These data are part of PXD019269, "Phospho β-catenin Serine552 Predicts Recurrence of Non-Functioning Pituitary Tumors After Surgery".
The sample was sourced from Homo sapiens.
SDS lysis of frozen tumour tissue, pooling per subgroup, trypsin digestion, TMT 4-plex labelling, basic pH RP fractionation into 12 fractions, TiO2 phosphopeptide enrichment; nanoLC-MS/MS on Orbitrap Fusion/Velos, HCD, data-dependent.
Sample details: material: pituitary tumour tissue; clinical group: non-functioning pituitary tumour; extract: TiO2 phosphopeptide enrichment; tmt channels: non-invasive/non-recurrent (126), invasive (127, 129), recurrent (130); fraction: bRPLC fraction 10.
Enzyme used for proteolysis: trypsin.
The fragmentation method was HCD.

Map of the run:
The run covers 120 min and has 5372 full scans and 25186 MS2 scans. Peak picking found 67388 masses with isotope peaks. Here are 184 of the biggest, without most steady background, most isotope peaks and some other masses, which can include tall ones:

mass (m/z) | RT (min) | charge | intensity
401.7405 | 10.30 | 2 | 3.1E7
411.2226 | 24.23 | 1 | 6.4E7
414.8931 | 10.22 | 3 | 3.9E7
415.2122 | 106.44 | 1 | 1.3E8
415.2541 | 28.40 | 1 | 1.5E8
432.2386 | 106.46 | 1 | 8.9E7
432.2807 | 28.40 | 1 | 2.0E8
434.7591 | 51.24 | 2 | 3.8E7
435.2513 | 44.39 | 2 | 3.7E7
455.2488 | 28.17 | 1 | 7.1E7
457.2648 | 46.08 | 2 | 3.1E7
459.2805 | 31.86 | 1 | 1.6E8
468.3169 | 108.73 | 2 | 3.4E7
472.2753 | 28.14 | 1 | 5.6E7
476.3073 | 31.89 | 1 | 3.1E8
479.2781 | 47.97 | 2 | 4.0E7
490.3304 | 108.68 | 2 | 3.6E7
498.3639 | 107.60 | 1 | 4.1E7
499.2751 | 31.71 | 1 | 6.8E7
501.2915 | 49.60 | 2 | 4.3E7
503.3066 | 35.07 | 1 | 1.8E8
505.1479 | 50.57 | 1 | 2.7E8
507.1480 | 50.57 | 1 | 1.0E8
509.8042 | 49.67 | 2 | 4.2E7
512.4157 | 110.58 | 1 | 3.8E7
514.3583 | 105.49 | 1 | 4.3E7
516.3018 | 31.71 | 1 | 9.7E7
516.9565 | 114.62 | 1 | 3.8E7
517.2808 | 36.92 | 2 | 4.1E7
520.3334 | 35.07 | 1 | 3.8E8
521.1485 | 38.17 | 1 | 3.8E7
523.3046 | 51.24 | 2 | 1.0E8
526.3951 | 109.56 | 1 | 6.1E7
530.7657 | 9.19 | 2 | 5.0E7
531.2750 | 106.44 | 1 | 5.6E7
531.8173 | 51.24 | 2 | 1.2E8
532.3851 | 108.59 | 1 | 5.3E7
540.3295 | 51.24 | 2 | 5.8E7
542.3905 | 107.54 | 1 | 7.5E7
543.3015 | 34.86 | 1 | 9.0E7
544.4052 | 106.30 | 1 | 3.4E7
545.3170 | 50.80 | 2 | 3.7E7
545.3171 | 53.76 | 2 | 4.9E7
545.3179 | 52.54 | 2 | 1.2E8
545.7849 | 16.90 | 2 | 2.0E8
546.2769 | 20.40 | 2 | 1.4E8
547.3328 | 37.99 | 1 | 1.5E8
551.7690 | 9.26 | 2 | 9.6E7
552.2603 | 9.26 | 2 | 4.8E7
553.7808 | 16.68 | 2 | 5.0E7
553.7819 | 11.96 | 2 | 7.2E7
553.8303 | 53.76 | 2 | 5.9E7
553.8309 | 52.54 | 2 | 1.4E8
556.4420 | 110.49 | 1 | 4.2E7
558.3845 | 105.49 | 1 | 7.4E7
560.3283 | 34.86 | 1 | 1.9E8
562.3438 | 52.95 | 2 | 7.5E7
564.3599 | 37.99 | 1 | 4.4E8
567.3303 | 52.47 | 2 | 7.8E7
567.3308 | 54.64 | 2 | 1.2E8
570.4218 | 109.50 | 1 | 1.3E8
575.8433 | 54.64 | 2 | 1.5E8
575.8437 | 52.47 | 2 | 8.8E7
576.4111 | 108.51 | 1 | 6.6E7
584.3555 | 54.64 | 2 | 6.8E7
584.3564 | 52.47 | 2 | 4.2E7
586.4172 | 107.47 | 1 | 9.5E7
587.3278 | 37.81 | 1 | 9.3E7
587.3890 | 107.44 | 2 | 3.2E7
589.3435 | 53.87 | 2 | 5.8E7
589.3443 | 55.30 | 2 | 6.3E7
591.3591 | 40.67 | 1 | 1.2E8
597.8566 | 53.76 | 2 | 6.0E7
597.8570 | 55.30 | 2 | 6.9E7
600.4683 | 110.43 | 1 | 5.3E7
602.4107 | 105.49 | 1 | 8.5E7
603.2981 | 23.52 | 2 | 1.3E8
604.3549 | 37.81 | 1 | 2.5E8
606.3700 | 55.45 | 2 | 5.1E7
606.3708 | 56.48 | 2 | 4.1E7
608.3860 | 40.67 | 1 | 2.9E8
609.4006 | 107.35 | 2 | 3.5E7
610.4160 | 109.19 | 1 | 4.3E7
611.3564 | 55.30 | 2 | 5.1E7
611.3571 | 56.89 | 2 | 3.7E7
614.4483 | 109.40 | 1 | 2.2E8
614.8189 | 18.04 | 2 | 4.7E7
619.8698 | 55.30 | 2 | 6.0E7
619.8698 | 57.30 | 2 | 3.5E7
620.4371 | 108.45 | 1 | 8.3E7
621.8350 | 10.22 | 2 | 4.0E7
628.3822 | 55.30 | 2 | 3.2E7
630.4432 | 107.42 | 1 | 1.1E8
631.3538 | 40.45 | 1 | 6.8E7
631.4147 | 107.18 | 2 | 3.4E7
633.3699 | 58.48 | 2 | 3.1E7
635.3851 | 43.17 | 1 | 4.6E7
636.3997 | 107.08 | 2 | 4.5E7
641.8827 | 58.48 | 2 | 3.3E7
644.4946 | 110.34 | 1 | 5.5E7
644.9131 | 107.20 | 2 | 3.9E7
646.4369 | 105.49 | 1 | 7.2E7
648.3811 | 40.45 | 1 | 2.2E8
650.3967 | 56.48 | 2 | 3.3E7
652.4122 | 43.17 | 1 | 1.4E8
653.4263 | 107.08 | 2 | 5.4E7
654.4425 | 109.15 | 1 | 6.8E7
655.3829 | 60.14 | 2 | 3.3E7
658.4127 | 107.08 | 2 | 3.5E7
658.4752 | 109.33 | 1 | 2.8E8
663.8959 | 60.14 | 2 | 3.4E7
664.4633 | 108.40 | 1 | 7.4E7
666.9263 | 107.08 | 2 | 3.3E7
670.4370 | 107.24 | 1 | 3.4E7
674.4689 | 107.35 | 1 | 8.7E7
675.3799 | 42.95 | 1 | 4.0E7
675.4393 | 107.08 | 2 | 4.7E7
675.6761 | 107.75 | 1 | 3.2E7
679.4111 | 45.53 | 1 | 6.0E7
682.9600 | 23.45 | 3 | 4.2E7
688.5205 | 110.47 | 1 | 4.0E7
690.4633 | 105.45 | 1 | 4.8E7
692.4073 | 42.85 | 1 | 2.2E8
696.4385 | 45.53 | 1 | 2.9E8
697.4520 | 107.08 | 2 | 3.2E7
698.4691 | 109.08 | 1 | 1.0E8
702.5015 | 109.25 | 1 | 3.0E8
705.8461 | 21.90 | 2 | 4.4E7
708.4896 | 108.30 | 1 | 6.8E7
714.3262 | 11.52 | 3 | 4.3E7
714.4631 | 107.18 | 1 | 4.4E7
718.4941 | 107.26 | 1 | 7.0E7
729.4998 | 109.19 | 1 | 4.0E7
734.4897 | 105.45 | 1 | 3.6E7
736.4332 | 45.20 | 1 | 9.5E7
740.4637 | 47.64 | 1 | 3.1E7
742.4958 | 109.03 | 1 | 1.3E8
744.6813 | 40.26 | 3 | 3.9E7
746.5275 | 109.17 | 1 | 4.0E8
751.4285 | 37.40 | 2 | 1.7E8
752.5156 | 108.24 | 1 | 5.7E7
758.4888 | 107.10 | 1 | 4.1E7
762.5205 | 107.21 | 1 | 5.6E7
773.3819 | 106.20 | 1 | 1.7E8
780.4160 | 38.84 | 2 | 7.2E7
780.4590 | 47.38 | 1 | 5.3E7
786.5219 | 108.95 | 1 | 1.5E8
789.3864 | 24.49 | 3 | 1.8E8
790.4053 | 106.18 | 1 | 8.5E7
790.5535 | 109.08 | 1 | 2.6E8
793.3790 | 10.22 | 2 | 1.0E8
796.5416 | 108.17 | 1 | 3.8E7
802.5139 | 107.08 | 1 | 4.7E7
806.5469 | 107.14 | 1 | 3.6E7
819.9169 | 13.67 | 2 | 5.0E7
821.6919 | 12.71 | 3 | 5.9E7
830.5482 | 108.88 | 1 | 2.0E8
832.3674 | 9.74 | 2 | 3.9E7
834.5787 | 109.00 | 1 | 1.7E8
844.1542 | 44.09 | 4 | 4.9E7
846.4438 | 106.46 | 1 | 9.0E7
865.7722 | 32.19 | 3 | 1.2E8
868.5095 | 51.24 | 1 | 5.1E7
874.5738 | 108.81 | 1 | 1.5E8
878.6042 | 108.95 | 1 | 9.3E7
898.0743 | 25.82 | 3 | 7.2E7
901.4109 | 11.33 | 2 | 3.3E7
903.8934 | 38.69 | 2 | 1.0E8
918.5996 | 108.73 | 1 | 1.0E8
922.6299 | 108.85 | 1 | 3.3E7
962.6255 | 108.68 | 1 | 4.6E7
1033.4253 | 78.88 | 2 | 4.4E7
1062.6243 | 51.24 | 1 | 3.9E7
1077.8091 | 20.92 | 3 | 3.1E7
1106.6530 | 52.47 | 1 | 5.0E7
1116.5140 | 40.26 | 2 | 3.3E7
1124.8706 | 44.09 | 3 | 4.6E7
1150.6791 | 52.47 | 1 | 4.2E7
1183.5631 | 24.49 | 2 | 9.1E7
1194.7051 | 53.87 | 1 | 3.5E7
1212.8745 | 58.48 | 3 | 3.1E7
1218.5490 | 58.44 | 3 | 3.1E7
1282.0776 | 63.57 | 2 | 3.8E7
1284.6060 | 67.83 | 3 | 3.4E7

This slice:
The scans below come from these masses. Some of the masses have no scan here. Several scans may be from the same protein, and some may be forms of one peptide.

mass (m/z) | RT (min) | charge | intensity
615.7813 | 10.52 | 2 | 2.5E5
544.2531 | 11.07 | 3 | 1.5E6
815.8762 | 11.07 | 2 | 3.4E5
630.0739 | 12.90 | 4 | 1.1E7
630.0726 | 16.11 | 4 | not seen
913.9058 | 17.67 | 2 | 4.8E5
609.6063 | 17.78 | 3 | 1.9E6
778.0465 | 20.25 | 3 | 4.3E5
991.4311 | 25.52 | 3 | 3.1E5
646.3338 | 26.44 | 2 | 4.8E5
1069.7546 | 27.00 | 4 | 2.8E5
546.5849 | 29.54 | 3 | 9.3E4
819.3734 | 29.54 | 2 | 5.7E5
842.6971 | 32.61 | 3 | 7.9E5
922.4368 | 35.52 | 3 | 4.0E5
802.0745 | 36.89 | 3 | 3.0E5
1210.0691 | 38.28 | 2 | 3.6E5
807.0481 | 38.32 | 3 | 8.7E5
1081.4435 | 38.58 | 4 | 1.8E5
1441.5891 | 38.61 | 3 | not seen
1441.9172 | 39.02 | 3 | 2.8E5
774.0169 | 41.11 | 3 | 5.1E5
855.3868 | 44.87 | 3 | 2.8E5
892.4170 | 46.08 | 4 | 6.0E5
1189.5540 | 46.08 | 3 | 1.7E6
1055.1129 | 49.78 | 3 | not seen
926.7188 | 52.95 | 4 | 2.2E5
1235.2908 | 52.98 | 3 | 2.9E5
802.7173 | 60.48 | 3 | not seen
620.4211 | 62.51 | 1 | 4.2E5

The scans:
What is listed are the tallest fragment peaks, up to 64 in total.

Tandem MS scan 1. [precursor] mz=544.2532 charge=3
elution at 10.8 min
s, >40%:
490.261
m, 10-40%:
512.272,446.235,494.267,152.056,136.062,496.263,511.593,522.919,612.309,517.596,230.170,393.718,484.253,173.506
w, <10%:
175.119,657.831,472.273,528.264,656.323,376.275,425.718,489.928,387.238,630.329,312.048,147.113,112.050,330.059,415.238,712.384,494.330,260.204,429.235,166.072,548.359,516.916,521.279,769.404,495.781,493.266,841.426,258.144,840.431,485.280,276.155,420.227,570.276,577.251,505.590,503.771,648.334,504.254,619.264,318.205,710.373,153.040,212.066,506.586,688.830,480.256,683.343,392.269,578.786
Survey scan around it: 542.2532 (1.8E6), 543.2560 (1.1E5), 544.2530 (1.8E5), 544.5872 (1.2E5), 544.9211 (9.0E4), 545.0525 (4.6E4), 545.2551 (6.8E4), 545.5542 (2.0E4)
Explained peaks: y1 +R = 175.12, y4 +PSS = 446.24, y10 2+ = 577.25, b5 2+ = 425.72, y6-H3PO4 = 612.31, y7-H3PO4 = 683.34, y8-H3PO4 2+ = 420.23, y10-H3PO4 2+ = 528.26, y11-H3PO4 2+ = 578.79, y11-NH3 2+ = 619.26, b4-CH4SO = 630.33, p-H3PO4 3+ = 511.59, p-CH4SO 3+ = 522.92, intact tag = 230.17
Possible peptides: {"(tmt)-M(ox)TSERAPS(ph)PSSR": 0.95}

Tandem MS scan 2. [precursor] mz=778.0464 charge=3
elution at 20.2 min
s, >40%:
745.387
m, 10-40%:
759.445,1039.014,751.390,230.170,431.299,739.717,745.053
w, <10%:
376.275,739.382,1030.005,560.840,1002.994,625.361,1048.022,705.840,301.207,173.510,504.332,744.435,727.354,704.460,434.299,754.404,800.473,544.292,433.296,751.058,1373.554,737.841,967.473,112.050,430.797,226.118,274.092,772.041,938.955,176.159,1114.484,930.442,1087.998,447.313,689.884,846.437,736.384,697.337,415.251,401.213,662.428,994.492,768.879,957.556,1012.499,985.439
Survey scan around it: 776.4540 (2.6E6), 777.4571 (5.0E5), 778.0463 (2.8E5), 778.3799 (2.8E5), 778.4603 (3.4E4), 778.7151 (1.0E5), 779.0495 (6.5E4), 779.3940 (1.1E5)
Explained peaks: y1 +K(tmt) = 376.28, y2 +A = 447.31, y3 +G = 504.33, y4 2+ +K(tmt) = 431.30, y7 2+ +GSD = 560.84, y8 2+ +E = 625.36, y9 2+ +E = 689.88, y10 2+ +E = 754.40, b1 +(tmt)-A = 301.21, b3 +GG = 415.25, b4 +E = 544.29, y16-H3PO4 2+ = 967.47, b7-H3PO4 = 727.35, b9-H3PO4 = 985.44, b10-H3PO4 = 1114.48, b13-H3PO4 = 1373.55, p-H3PO4 3+ = 745.39, p-H2O 3+ = 772.04, intact tag = 230.17
Possible peptides: {"(tmt)-AGGEGGS(ph)EEEGSDK(tmt)GAK(tmt)": 0.99}

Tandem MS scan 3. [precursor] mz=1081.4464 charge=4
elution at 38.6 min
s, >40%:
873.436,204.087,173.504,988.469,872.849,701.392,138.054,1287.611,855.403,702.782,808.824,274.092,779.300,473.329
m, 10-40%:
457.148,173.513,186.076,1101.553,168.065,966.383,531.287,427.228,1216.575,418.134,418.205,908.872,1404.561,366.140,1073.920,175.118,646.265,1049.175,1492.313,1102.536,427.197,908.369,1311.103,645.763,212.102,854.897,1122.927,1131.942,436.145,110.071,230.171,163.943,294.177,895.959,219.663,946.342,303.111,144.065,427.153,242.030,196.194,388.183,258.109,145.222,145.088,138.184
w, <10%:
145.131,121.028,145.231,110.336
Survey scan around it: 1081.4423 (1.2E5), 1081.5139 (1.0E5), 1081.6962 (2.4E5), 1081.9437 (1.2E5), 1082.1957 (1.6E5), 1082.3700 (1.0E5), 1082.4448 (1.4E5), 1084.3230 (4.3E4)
Explained peaks: y1 +R = 175.12, y3 +NE = 418.21, y4 +L = 531.29, y6 +GI = 701.39, y8 +GD = 873.44, y9 +D = 988.47, y10 +I = 1101.55, y11 +D = 1216.58, y12 +A = 1287.61, b4 = 779.30, b8 2+ = 645.76, b9 +N = 1404.56, b9 2+ = 702.78, b11 2+ +PD = 808.82, b12 2+ +Q = 872.85, b13 2+ +A = 908.37, b16 2+ +DTD = 1073.92, internal NP = 212.10, internal AAD = 258.11, internal AC(cam)A = 303.11, imm(H) = 110.07, intact tag = 230.17, b8 2+ M+1 = 646.27, b13 2+ M+1 = 908.87
Possible peptides: {"(tmt)-C(cam)DNC(cam)PYNHNPDQADTDNNGEGDAC(cam)AADIDGDGILNER picked at isotope +1": 0.80, "(tmt)-C(cam)DNC(cam)PYNHNPDQADTDNN(deam)GEGDAC(cam)AADIDGDGILNER": 0.05}

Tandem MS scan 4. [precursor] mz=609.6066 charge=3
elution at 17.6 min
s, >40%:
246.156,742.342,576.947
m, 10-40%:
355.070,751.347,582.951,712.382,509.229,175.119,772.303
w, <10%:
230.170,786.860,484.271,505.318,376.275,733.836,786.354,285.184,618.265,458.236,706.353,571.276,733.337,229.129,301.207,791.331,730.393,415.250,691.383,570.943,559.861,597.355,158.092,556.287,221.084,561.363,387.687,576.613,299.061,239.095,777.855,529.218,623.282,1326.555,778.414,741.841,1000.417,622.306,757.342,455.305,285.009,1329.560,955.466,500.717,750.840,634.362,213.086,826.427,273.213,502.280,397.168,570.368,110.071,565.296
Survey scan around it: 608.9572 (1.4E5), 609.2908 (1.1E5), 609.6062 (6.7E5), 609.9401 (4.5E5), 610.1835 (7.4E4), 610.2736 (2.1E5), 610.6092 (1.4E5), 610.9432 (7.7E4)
Explained peaks: y1 +R = 175.12, y2 +A = 246.16, y4 +PD = 458.24, y5 +C(cam) = 618.27, y6 2+ +R = 387.69, y8 2+ +NE = 509.23, y10 2+ +LD = 623.28, b1 +(tmt)-A = 301.21, b2 +N = 415.25, b11 2+ = 791.33, y1-NH3 = 158.09, y2-NH3 = 229.13, y6-NH3 = 757.34, y8-NH3 = 1000.42, y8-NH3 2+ = 500.72, b3-H3PO4 = 484.27, b4-H3PO4 = 597.36, b5-H3PO4 = 712.38, b6-H3PO4 = 826.43, b7-H3PO4 = 955.47, b8-H3PO4 2+ = 556.29, b11-H3PO4 2+ = 742.34, b12-H3PO4 2+ = 777.86, a1 = 273.21, p-H3PO4 3+ = 576.95, internal PD = 213.09, internal RC(cam)PD = 529.22, intact tag = 230.17
Possible peptides: {"(tmt)-ANS(ph)LDNERC(cam)PDAR": 0.99}

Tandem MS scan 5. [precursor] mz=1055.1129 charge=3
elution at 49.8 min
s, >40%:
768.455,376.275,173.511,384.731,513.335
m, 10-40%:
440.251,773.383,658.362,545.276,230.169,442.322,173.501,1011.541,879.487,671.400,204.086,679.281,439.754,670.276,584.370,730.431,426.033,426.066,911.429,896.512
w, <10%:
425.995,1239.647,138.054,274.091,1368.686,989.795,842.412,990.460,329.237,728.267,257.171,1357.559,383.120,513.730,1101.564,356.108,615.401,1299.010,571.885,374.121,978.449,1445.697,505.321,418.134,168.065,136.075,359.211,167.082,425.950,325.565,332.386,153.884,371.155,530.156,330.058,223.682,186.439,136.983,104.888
Explained peaks: y1 +K(tmt) = 376.28, y2 +H = 513.34, y2 2+ = 257.17, y3 +A = 584.37, y4 +S = 671.40, y5 +P = 768.46, y5 2+ = 384.73, y6 +Q = 896.51, y7 +D = 1011.54, y9 +DI = 1239.65, y10 +E = 1368.69, b1 +(tmt)-E = 359.21, b3 +AD = 545.28, b4 +I = 658.36, b5 +D = 773.38, y6-NH3 = 879.49, y6-H2O 2+ = 439.75, y6-NH3 2+ = 440.25, b6-H2O = 842.41, internal EED-H2O = 356.11, internal EED = 374.12, intact tag = 230.17
Possible peptides: {"(tmt)-EADIDSS(ph)DES(ph)DIEEDIDQPSAHK(tmt)": 0.40, "(tmt)-EADIDS(ph)S(ph)DESDIEEDIDQPSAHK(tmt)": 0.30, "(tmt)-EADIDS(ph)SDES(ph)DIEEDIDQPSAHK(tmt)": 0.25}

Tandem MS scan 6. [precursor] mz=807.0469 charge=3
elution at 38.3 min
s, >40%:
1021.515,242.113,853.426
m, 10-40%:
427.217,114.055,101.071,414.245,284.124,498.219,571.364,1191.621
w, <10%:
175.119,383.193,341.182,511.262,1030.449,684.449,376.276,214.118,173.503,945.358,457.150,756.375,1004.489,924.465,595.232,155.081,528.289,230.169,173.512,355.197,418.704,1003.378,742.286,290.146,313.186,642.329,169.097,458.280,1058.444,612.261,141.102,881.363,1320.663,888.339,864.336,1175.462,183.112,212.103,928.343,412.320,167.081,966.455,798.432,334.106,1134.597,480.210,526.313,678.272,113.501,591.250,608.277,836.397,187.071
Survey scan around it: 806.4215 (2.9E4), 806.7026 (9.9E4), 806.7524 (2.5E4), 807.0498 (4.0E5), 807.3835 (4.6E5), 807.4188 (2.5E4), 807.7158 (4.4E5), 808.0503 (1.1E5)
Explained peaks: y1 +R = 175.12, y4 +PAA = 414.25, y5 +N = 528.29, y6 +N = 642.33, y7 +N = 756.38, y8 +P = 853.43, y8 2+ = 427.22, y9 +A = 924.47, y10 +P = 1021.52, y10 2+ = 511.26, y11 +L = 1134.60, y12 +G = 1191.62, y13 +E = 1320.66, b1 +(ac)-A = 114.06, b2 +Q = 242.11, b3 +V = 341.18, y8-NH3 = 836.40, y8-NH3 2+ = 418.70, y10-NH3 = 1004.49, a2 = 214.12, a3 = 313.19, internal PA-CO = 141.10, internal PG = 155.08, internal PA = 169.10, internal GE = 187.07, internal PN = 212.10, internal PGE = 284.12, internal M(ox)EG = 334.11, internal VPGE = 383.19, internal PGEVD = 498.22, internal PAPNNN = 608.28, internal PGEVDN = 612.26, imm(Q) = 101.07
Possible peptides: {"(ac)-AQVPGEVDNM(ox)EGLPAPNNNPAAR": 0.98}

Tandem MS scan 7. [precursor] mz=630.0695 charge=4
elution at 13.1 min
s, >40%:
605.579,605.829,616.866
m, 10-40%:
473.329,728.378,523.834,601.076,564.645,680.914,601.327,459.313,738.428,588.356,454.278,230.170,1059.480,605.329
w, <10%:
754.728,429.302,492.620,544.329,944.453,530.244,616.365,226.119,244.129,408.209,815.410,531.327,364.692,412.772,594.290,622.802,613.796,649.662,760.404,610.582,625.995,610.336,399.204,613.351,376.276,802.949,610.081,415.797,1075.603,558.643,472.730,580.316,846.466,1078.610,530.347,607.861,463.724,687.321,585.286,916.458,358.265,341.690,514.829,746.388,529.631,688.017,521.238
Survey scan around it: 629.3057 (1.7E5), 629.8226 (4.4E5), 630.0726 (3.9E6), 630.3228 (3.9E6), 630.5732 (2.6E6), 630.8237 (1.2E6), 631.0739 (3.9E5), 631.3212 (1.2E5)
Explained peaks: y1 +K(tmt) = 376.28, b6 = 815.41, b7 +E = 944.45, y1-H2O = 358.27, a7 = 916.46, intact tag = 230.17
Possible peptides: {"(tmt)-QAEAEGEGWEYASLFGWK(tmt) picked at isotope +1": 0.55, "something else": 0.45}

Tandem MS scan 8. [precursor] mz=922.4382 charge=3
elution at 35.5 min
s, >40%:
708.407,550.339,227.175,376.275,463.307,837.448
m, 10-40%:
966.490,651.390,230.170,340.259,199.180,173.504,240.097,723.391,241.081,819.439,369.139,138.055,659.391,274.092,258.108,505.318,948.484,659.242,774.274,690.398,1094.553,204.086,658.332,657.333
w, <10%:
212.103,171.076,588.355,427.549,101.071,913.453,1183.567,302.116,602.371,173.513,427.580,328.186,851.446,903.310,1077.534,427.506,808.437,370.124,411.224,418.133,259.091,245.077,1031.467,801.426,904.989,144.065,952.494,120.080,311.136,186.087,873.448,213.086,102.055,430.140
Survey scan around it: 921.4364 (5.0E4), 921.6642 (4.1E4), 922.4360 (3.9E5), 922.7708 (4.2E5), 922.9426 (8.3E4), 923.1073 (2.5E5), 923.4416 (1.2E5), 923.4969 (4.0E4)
Explained peaks: y1 +K(tmt) = 376.28, y2 +S = 463.31, y3 +S = 550.34, y4 +T = 651.39, y5 +G = 708.41, y6 +E = 837.45, y7 +E = 966.49, y8 +Q = 1094.55, b2 +IL = 227.18, b3 +L = 340.26, y5-H2O = 690.40, y6-H2O = 819.44, y7-H2O = 948.48, y8-NH3 = 1077.53, a2 = 199.18, internal P(ox)G = 171.08, internal NA = 186.09, internal EQ-H2O = 240.10, internal EE-H2O = 241.08, internal DE = 245.08, internal EQ = 258.11, internal EE = 259.09, internal P(ox)GM = 302.12, internal LVD = 328.19, imm(Q) = 101.07, imm(E) = 102.06, intact tag = 230.17
Possible peptides: {"ILLVDSP(ox)GMGNADDEQQEEGTSSK(tmt)": 0.70, "ILLVDSPGM(ox)GNADDEQQEEGTSSK(tmt)": 0.20}

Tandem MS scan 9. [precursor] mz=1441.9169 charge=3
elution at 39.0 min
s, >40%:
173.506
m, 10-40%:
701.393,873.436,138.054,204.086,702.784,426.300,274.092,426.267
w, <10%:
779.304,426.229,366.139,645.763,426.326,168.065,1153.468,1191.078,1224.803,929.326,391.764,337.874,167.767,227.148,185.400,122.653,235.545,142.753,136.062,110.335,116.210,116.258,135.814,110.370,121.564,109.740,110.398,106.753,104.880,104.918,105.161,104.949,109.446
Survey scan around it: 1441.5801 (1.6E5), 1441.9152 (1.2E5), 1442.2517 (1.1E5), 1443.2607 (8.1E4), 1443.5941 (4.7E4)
Explained peaks: y6 = 701.39, y8 +GD = 873.44, b4 = 779.30, b7 +PYN = 1153.47, b8 2+ +H = 645.76, b9 2+ +N = 702.78
Possible peptides: {"(tmt)-C(cam)DNC(cam)PYNHNPDQADTDNN(deam)GEGDAC(cam)AADIDGDGILNER picked at isotope +1": 0.45, "(tmt)-C(cam)DNC(cam)PYNHNPDQADTDN(deam)NGEGDAC(cam)AADIDGDGILNER picked at isotope +1": 0.10, "something else": 0.45}

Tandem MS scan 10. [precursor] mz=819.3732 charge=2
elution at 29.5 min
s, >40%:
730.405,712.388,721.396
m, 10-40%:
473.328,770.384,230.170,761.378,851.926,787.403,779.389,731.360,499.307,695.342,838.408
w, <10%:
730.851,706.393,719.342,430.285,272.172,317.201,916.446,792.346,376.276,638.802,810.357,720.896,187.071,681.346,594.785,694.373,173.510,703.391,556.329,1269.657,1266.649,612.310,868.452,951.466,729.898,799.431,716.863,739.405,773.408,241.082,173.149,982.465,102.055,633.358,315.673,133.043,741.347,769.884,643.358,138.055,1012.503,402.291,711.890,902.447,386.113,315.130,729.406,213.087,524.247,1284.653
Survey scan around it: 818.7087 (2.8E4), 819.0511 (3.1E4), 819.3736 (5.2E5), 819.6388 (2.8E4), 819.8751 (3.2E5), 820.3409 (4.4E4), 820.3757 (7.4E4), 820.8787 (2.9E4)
Explained peaks: y1 +K(tmt) = 376.28, y2 +P = 473.33, y3 +C(cam) = 633.36, y4 +P = 730.41, b1 +(tmt)-S = 317.20, b2 +L = 430.29, y5-H3PO4 = 799.43, b3-H3PO4 = 499.31, b4-H3PO4 = 556.33, b5-H3PO4 = 643.36, a2 = 402.29, p-H3PO4 2+ = 770.38, imm(C(cam)) = 133.04, intact tag = 230.17
Possible peptides: {"(tmt)-SLS(ph)GSS(ph)PC(cam)PK(tmt)": 0.95}

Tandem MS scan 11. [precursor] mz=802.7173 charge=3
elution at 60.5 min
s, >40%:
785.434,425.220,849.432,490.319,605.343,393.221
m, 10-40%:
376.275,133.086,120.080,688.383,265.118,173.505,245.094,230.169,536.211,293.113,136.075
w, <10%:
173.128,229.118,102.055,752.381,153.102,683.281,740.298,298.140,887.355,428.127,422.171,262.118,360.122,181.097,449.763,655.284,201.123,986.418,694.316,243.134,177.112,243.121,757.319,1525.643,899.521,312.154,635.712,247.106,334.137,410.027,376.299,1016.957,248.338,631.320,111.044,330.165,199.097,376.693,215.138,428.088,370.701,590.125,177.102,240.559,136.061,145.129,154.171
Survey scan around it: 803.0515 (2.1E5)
Explained peaks: y1 +K(tmt) = 376.28, y2 +N = 490.32, y3 +D = 605.34, y4 +M(ox) = 752.38, y4 2+ = 376.69, y5 +P = 849.43, y5 2+ = 425.22, b2 +EY = 293.11, b8 = 887.36, b9 +V = 986.42, y4-CH4SO = 688.38, y5-CH4SO = 785.43, y5-CH4SO 2+ = 393.22, b3-H2O = 422.17, b5-H2O = 536.21, b6-H2O = 683.28, b7-H2O = 740.30, a1 = 102.06, a2 = 265.12, internal SI-CO = 173.13, internal SI = 201.12, internal IE-CO = 215.14, internal EV = 229.12, internal IE = 243.13, internal PM(ox) = 245.09, internal FGG = 262.12, internal ESI-H2O = 312.15, internal ESI = 330.17, internal FGE = 334.14, internal PM(ox)D = 360.12, imm(F) = 120.08, imm(Y) = 136.08, intact tag = 230.17
Possible peptides: {"EYFGGFGEVESIELPM(ox)DNK(tmt)": 0.90}

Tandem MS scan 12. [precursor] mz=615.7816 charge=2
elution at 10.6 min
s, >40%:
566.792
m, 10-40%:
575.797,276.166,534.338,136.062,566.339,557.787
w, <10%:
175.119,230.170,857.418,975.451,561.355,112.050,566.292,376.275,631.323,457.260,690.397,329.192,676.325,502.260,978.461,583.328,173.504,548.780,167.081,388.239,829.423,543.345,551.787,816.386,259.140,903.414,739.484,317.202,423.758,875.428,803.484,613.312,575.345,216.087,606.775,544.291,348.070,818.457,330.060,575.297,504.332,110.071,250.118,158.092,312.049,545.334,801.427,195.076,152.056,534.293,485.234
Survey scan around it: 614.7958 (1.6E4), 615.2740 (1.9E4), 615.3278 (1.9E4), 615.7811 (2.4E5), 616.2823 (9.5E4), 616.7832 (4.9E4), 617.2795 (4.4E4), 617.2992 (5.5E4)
Explained peaks: y1 +R = 175.12, y2 +T = 276.17, y4 +PE = 502.26, y6 +SS = 676.33, b1 +(tmt)-S = 317.20, b2 +A = 388.24, y1-NH3 = 158.09, y2-NH3 = 259.14, y4-NH3 = 485.23, y8-H3PO4 = 816.39, b3-H3PO4 = 457.26, b4-H3PO4 = 544.29, b5-H3PO4 = 631.32, b7-H3PO4 = 857.42, p-H3PO4 2+ = 566.79, p-H2O 2+ = 606.78, intact tag = 230.17
Possible peptides: {"(tmt)-SAS(ph)SSPETR": 0.98}

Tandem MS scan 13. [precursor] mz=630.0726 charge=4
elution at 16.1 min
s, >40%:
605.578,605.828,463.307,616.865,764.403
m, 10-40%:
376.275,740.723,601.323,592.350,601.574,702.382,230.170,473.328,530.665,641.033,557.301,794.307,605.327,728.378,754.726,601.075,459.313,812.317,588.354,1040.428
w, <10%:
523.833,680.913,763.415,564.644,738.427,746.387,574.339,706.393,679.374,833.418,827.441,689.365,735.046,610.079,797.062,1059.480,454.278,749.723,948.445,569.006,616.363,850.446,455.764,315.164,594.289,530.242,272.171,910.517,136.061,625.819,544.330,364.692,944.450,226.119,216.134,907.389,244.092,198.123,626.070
Explained peaks: y1 +K(tmt) = 376.28, b7 = 944.45, intact tag = 230.17
Possible peptides: {"(tmt)-QAEAEGEGWEYASLFGWK(tmt) picked at isotope +1": 0.25, "(tmt)-M(ox)NNSTNSSNNSLALTSPYK(tmt)": 0.05, "something else": 0.70}

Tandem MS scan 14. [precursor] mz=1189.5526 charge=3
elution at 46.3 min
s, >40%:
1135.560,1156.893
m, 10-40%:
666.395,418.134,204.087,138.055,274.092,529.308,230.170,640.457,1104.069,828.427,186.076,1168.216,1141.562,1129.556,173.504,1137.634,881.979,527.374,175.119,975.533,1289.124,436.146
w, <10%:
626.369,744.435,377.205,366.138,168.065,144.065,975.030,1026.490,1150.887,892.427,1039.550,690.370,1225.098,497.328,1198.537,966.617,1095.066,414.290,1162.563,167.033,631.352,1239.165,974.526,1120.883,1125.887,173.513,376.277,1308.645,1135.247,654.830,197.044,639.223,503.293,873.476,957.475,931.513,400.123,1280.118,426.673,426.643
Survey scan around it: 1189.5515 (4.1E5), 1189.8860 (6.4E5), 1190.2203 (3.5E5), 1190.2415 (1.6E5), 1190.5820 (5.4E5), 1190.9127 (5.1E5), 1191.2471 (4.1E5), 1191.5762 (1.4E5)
Explained peaks: y1 +R = 175.12, y4 +NTL = 503.29, y5 +Q = 631.35, y6 +L = 744.44, y7 +E = 873.48, y8 +T = 974.53, y9 2+ +K(tmt) = 666.40, y13 2+ = 881.98, y14 2+ +V = 931.51, y15 2+ +S = 975.03, y16 2+ +E = 1039.55, y17 2+ +E = 1104.07, b1 +(tmt)-M(ox) = 377.21, b4 +LAE = 690.37, b6 +SD = 892.43, y17-H2O 2+ = 1095.07, y21-H3PO4 2+ = 1289.12, b3-CH4SO = 497.33, b4-CH4SO = 626.37, b6-CH4SO = 828.43, b7-CH4SO = 957.48, p-H3PO4 3+ = 1156.89, p-CH4SO 3+ = 1168.22, intact tag = 230.17, y15 2+ M+1 = 975.53
Possible peptides: {"(tmt)-M(ox)LAESDES(ph)GDEESVSQTDK(tmt)TELQNTLR": 0.95}

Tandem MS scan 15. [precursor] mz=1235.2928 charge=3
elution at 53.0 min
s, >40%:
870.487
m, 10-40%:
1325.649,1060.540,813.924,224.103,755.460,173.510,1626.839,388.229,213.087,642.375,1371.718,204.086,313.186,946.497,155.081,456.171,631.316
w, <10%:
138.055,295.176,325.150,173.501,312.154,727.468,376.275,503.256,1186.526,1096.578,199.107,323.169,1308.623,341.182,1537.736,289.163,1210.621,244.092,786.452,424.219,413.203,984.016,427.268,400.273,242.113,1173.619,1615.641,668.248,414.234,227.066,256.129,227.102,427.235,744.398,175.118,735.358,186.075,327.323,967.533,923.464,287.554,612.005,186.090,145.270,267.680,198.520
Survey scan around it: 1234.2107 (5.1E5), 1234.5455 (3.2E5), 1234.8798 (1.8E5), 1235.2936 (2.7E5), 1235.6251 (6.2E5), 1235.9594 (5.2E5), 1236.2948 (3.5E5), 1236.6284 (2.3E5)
Explained peaks: y1 +R = 175.12, y2 +N = 289.16, y3 +V = 388.23, y4 +D = 503.26, y5 +Q = 631.32, y6 +I = 744.40, y8 +TT = 946.50, y9 +N = 1060.54, y10 +I = 1173.62, y12 +PT = 1371.72, y15 +PTG = 1626.84, y15 2+ = 813.92, y19 2+ = 984.02, b2 +(tmt)-GL = 400.27, b4 +QN = 642.38, b5 +I = 755.46, b6 +D = 870.49, b7 +P = 967.53, b8 +E = 1096.58, b9 +N = 1210.62, b10 +D = 1325.65, b12 +PD = 1537.74, b10-NH3 = 1308.62, a5 = 727.47, internal PG = 155.08, internal TP = 199.11, internal DP = 213.09, internal PGS-H2O = 224.10, internal PE = 227.10, internal PGS = 242.11, internal EN = 244.09, internal TPG = 256.13, internal PDV = 312.15, internal PGSV = 341.18, internal PDVT = 413.20, internal DPEN = 456.17, internal PENDPD = 668.25
Possible peptides: {"(tmt)-GLQNIDPENDPDVTPGSVPTGPTINTTIQDVNR": 0.99}

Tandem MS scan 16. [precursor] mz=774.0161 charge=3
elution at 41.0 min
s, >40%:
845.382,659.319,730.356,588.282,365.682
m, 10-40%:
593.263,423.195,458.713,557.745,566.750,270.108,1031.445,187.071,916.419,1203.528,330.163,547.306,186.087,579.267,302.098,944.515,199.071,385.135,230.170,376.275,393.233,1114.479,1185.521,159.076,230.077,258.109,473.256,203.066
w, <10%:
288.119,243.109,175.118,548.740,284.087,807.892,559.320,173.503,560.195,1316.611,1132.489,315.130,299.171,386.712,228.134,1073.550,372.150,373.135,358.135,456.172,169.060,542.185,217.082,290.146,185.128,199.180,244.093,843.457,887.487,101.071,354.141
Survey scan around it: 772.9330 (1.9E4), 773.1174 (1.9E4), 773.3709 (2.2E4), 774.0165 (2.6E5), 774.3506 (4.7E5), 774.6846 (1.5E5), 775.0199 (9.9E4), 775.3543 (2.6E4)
Explained peaks: -
Possible peptides: unknown

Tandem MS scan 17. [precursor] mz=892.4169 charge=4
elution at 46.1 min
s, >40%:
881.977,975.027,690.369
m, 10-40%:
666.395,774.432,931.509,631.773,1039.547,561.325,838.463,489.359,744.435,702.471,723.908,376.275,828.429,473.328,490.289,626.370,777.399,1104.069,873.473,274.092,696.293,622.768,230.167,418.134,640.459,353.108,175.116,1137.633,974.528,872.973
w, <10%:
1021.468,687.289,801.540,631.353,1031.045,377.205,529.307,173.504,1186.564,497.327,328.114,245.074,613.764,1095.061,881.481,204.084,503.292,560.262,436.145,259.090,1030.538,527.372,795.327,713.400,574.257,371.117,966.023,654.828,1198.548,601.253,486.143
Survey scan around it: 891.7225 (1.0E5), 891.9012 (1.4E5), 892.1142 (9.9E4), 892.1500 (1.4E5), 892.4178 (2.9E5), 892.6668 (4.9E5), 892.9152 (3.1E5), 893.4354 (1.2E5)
Same neutral mass as scan 14, at another charge and at about the same time. Recurring here: that scan's y7, y8, y9 2+, y13 2+, y14 2+, y15 2+, y16 2+ and y17 2+.
Explained peaks: y1 +R = 175.12, y4 +NTL = 503.29, y5 +Q = 631.35, y6 +L = 744.44, y7 +E = 873.47, y8 +T = 974.53, y9 2+ +K(tmt) = 666.40, y10 2+ +D = 723.91, y11 2+ +T = 774.43, y12 2+ +Q = 838.46, y13 2+ +S = 881.98, y14 2+ +V = 931.51, y15 2+ +S = 975.03, y16 2+ +E = 1039.55, y17 2+ +E = 1104.07, b1 +(tmt)-M(ox) = 377.21, b2 +L = 490.29, b3 +A = 561.33, b4 +E = 690.37, b5 +S = 777.40, b7 +DE = 1021.47, y13-H2O 2+ = 872.97, y15-H2O 2+ = 966.02, y16-H2O 2+ = 1030.54, y17-H2O 2+ = 1095.06, b3-CH4SO = 497.33, b4-CH4SO = 626.37, b5-CH4SO = 713.40, b6-CH4SO = 828.43, internal DE = 245.07, internal EE = 259.09, intact tag = 230.17, y16-H2O 2+ M+1 = 1031.05
Possible peptides: {"(tmt)-M(ox)LAESDES(ph)GDEESVSQTDK(tmt)TELQNTLR": 0.95}

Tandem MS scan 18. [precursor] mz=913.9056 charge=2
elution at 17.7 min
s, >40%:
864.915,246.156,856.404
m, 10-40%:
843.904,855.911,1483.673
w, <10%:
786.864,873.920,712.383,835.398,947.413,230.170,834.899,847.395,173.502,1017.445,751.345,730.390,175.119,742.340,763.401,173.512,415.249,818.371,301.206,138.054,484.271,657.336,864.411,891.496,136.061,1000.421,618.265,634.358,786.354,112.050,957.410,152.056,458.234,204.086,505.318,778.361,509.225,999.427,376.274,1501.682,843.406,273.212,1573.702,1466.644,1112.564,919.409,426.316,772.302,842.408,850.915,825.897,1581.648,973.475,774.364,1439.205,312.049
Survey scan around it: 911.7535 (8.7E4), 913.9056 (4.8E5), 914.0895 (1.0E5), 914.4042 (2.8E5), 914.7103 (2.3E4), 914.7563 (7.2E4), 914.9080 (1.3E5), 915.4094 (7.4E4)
The same neutral mass as scan 4, in a different charge state and at about the same time. The peaks in common include scan 4's b1, b2, y1, y2, y4, y5 and y8 2+.
Explained peaks: y1 +R = 175.12, y2 +A = 246.16, y4 +PD = 458.23, y5 +C(cam) = 618.27, y6 +R = 774.36, y8 +NE = 1017.45, y8 2+ = 509.23, b1 +(tmt)-A = 301.21, b2 +N = 415.25, b11 = 1581.65, y8-NH3 = 1000.42, b3-H3PO4 = 484.27, b5-H3PO4 = 712.38, b11-H3PO4 = 1483.67, b11-H3PO4 2+ = 742.34, a1 = 273.21, p-H3PO4 2+ = 864.92, intact tag = 230.17
Possible peptides: {"(tmt)-ANS(ph)LDNERC(cam)PDAR": 0.99}

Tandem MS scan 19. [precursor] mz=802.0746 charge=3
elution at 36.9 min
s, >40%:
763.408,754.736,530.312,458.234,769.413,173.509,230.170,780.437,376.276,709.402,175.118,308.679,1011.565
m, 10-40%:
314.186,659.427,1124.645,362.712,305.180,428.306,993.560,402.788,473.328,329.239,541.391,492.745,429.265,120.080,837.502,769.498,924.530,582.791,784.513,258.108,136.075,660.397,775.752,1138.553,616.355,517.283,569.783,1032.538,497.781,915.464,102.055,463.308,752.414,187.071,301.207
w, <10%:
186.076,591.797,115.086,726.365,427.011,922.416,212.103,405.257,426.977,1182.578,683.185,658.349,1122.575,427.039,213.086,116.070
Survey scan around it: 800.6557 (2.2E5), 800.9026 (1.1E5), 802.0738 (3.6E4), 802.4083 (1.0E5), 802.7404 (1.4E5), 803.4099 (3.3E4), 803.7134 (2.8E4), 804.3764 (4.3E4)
Explained peaks: y1 +R = 175.12, y5 = 616.36, y5 2+ = 308.68, y8 +PSD = 915.46, y8 2+ = 458.23, b1 +(tmt)-A = 301.21, b2 +Q = 429.27, b3 +T = 530.31, b6 +PPI = 837.50, b7 +S = 924.53, b8 +S = 1011.57, b9 +L = 1124.65, y9-H3PO4 2+ = 492.75, y11-H3PO4 = 1182.58, y11-H3PO4 2+ = 591.80, b8-H2O = 993.56, p-H3PO4 3+ = 769.41, imm(E) = 102.06, intact tag = 230.17
Possible peptides: {"(tmt)-AQTPPISSLPTS(ph)PSDEVGRR": 0.98}

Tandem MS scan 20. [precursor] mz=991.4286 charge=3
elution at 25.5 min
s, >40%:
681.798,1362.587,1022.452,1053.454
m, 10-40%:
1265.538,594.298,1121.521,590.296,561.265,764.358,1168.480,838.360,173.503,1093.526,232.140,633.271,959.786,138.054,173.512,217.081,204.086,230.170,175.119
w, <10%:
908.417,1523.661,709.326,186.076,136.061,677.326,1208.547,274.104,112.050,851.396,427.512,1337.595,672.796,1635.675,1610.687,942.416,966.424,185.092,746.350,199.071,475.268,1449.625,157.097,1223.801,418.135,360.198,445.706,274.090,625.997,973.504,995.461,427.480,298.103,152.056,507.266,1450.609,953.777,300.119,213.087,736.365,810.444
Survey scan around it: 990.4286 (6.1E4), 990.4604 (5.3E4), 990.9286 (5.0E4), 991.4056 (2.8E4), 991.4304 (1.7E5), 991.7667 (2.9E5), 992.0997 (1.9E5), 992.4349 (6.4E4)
Explained peaks: y1 +R = 175.12, y2 +G = 232.14, y3 +Q = 360.20, y4 +F = 507.27, y5 +S = 594.30, y6 +D = 709.33, y7 +E = 838.36, y8 +Q = 966.42, y9 +S = 1053.45, y10 +D = 1168.48, y11 +P = 1265.54, y11 2+ = 633.27, y12 +P = 1362.59, y12 2+ = 681.80, y13 +S = 1449.63, y15 +GE = 1635.68, b3 +(tmt)-GTS = 475.27, b4 +D = 590.30, b5 +S = 677.33, b6 +S = 764.36, b7 +S = 851.40, b8 +G = 908.42, b9 +N = 1022.45, b10 +V = 1121.52, b11 +S = 1208.55, b12 +E = 1337.60, b14 +GE = 1523.66, b15 +S = 1610.69, y12-H2O 2+ = 672.80, b6-H2O = 746.35, a6 = 736.37, a10 = 1093.53, internal SP-CO = 157.10, internal SP = 185.09, internal SE-H2O = 199.07, internal PD = 213.09, internal SE = 217.08, internal SEG = 274.10, internal PDS = 300.12, intact tag = 230.17
Possible peptides: {"(tmt)-GTSDSSSGNVSEGESPPDSQEDSFQGR": 0.99}

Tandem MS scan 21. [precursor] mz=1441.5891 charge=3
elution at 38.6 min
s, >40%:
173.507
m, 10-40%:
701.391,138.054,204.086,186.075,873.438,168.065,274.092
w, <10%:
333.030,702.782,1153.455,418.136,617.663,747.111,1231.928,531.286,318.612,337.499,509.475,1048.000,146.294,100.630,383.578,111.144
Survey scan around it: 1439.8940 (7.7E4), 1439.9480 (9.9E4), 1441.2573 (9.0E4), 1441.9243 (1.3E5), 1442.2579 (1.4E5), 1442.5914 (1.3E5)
Explained peaks: y4 = 531.29, y6 +GI = 701.39, y8 +GD = 873.44, b7 = 1153.46, b9 2+ +HN = 702.78, internal DAC(cam)A = 418.14
Possible peptides: {"(tmt)-C(cam)DNC(cam)PYNHNPDQADTDNNGEGDAC(cam)AADIDGDGILNER picked at isotope +1": 0.55, "something else": 0.45}

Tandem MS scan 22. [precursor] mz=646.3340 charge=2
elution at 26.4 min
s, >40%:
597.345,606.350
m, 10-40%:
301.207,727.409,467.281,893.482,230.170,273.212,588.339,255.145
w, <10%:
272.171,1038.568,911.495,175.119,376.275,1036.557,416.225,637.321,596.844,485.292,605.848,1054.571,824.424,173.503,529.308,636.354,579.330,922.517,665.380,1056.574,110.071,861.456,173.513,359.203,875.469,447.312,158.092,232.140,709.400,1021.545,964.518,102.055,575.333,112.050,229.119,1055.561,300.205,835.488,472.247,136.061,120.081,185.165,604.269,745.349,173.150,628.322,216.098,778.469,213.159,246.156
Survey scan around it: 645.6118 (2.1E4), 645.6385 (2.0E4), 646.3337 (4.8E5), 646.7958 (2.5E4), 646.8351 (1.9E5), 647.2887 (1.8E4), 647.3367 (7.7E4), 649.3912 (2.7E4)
Explained peaks: y1 +R = 175.12, y2 +P = 272.17, y3 +S = 359.20, y4 +G = 416.23, y5 +L = 529.31, y7 +PT = 727.41, b1 +(tmt)-A = 301.21, y1-NH3 = 158.09, y2-NH3 = 255.15, y7-H2O = 709.40, y9-H3PO4 = 893.48, b3-H3PO4 = 467.28, b5-H3PO4 = 665.38, b5-H2O = 745.35, b6-H3PO4 = 778.47, b7-H3PO4 = 835.49, b8-H3PO4 = 922.52, a1 = 273.21, p-H3PO4 2+ = 597.35, intact tag = 230.17
Possible peptides: {"(tmt)-APS(ph)PTLGSPR": 0.99}

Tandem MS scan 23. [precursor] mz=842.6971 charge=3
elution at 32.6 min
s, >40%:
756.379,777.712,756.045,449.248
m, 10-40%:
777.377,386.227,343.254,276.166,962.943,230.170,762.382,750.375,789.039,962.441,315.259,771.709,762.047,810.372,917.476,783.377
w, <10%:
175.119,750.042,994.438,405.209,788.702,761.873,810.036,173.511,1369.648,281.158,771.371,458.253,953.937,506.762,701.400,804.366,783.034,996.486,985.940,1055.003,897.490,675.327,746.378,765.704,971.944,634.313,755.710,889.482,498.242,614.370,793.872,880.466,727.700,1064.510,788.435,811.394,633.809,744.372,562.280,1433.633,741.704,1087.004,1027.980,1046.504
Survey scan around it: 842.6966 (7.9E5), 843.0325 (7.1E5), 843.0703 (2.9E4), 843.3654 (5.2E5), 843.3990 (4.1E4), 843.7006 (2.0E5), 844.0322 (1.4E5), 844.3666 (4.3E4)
Explained peaks: y1 +R = 175.12, y2 +T = 276.17, y3 +E = 405.21, y4 2+ +R = 281.16, y6 2+ +PL = 386.23, b1 +(tmt)-L = 343.25, b4 +PSS = 614.37, b5 +S = 701.40, b6 +S = 788.44, b7 +E = 917.48, b8 +M(ox) = 1064.51, y8-H3PO4 = 897.49, y8-H3PO4 2+ = 449.25, y9-H3PO4 2+ = 506.76, b8-H2O = 1046.50, b12-H3PO4 = 1433.63, a1 = 315.26, a7 = 889.48, p-H3PO4 3+ = 810.04, intact tag = 230.17, p-H3PO4 3+ M+1 = 810.37
Possible peptides: {"(tmt)-LPSSSSEM(ox)GS(ph)QDGS(ph)PLRETR": 0.99}

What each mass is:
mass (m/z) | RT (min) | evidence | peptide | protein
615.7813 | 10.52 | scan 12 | (tmt)-SAS(ph)SSPETR | SRRM2
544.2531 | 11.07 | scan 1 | (tmt)-M(ox)TSERAPS(ph)PSSR | SRRM2
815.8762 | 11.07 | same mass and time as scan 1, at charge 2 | (tmt)-M(ox)TSERAPS(ph)PSSR | SRRM2
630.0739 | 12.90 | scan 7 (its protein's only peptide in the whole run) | (tmt)-QAEAEGEGWEYASLFGWK(tmt) picked at isotope +1 (uncertain) | DYSF, if the peptide is right (rests on one peptide)
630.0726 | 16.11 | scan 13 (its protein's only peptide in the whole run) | (tmt)-QAEAEGEGWEYASLFGWK(tmt) picked at isotope +1 (only a guess) | DYSF, if the peptide is right (rests on one peptide)
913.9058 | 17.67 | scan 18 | (tmt)-ANS(ph)LDNERC(cam)PDAR | PACS2
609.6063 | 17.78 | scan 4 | (tmt)-ANS(ph)LDNERC(cam)PDAR | PACS2
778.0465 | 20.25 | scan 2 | (tmt)-AGGEGGS(ph)EEEGSDK(tmt)GAK(tmt) | NEFM
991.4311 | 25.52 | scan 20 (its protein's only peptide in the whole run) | (tmt)-GTSDSSSGNVSEGESPPDSQEDSFQGR | PHF10 (rests on one peptide)
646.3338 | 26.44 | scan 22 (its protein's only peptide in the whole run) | (tmt)-APS(ph)PTLGSPR | KIF26A (rests on one peptide)
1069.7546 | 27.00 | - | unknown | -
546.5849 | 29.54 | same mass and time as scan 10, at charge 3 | (tmt)-SLS(ph)GSS(ph)PC(cam)PK(tmt) | SRRM2
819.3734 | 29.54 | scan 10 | (tmt)-SLS(ph)GSS(ph)PC(cam)PK(tmt) | SRRM2
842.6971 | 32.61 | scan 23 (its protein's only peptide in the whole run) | (tmt)-LPSSSSEM(ox)GS(ph)QDGS(ph)PLRETR | GGT7 (rests on one peptide)
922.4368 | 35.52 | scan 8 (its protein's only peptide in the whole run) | ILLVDSP(ox)GMGNADDEQQEEGTSSK(tmt) (site uncertain) | GTF3C4 (rests on one peptide)
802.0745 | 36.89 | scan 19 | (tmt)-AQTPPISSLPTS(ph)PSDEVGRR | HERC1
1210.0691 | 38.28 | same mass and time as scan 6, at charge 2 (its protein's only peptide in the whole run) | (ac)-AQVPGEVDNM(ox)EGLPAPNNNPAAR | SPTBN4 (rests on one peptide)
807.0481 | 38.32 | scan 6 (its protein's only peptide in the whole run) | (ac)-AQVPGEVDNM(ox)EGLPAPNNNPAAR | SPTBN4 (rests on one peptide)
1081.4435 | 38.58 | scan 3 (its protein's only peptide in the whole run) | (tmt)-C(cam)DNC(cam)PYNHNPDQADTDNNGEGDAC(cam)AADIDGDGILNER picked at isotope +1 (uncertain) | THBS1 (rests on one peptide)
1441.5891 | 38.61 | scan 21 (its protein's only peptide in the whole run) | (tmt)-C(cam)DNC(cam)PYNHNPDQADTDNNGEGDAC(cam)AADIDGDGILNER picked at isotope +1 (uncertain) | THBS1, if the peptide is right (rests on one peptide)
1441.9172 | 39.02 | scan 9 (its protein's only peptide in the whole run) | (tmt)-C(cam)DNC(cam)PYNHNPDQADTDNN(deam)GEGDAC(cam)AADIDGDGILNER picked at isotope +1 (only a guess) | THBS1, if the peptide is right (rests on one peptide)
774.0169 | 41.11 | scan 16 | unknown | -
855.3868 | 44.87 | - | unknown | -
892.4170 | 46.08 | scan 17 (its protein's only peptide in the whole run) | (tmt)-M(ox)LAESDES(ph)GDEESVSQTDK(tmt)TELQNTLR | OSBP (rests on one peptide)
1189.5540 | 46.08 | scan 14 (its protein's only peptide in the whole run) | (tmt)-M(ox)LAESDES(ph)GDEESVSQTDK(tmt)TELQNTLR | OSBP (rests on one peptide)
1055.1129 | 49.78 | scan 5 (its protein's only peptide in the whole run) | (tmt)-EADIDSS(ph)DES(ph)DIEEDIDQPSAHK(tmt) (site uncertain) | CPSF2 (rests on one peptide)
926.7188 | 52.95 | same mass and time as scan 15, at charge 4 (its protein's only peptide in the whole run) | (tmt)-GLQNIDPENDPDVTPGSVPTGPTINTTIQDVNR | TNRC6C (rests on one peptide)
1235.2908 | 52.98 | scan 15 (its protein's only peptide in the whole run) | (tmt)-GLQNIDPENDPDVTPGSVPTGPTINTTIQDVNR | TNRC6C (rests on one peptide)
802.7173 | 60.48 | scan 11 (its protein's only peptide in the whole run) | EYFGGFGEVESIELPM(ox)DNK(tmt) | HNRNPD (rests on one peptide)
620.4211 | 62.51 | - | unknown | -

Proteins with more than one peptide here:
- Scans 1, 10 and 12: 3 peptides of Serine/arginine repetitive matrix protein 2 (SRRM2, Q9UQ35). These scans cover residues 778-787, 1709-1717 and 2419-2430 of its 2752 residues.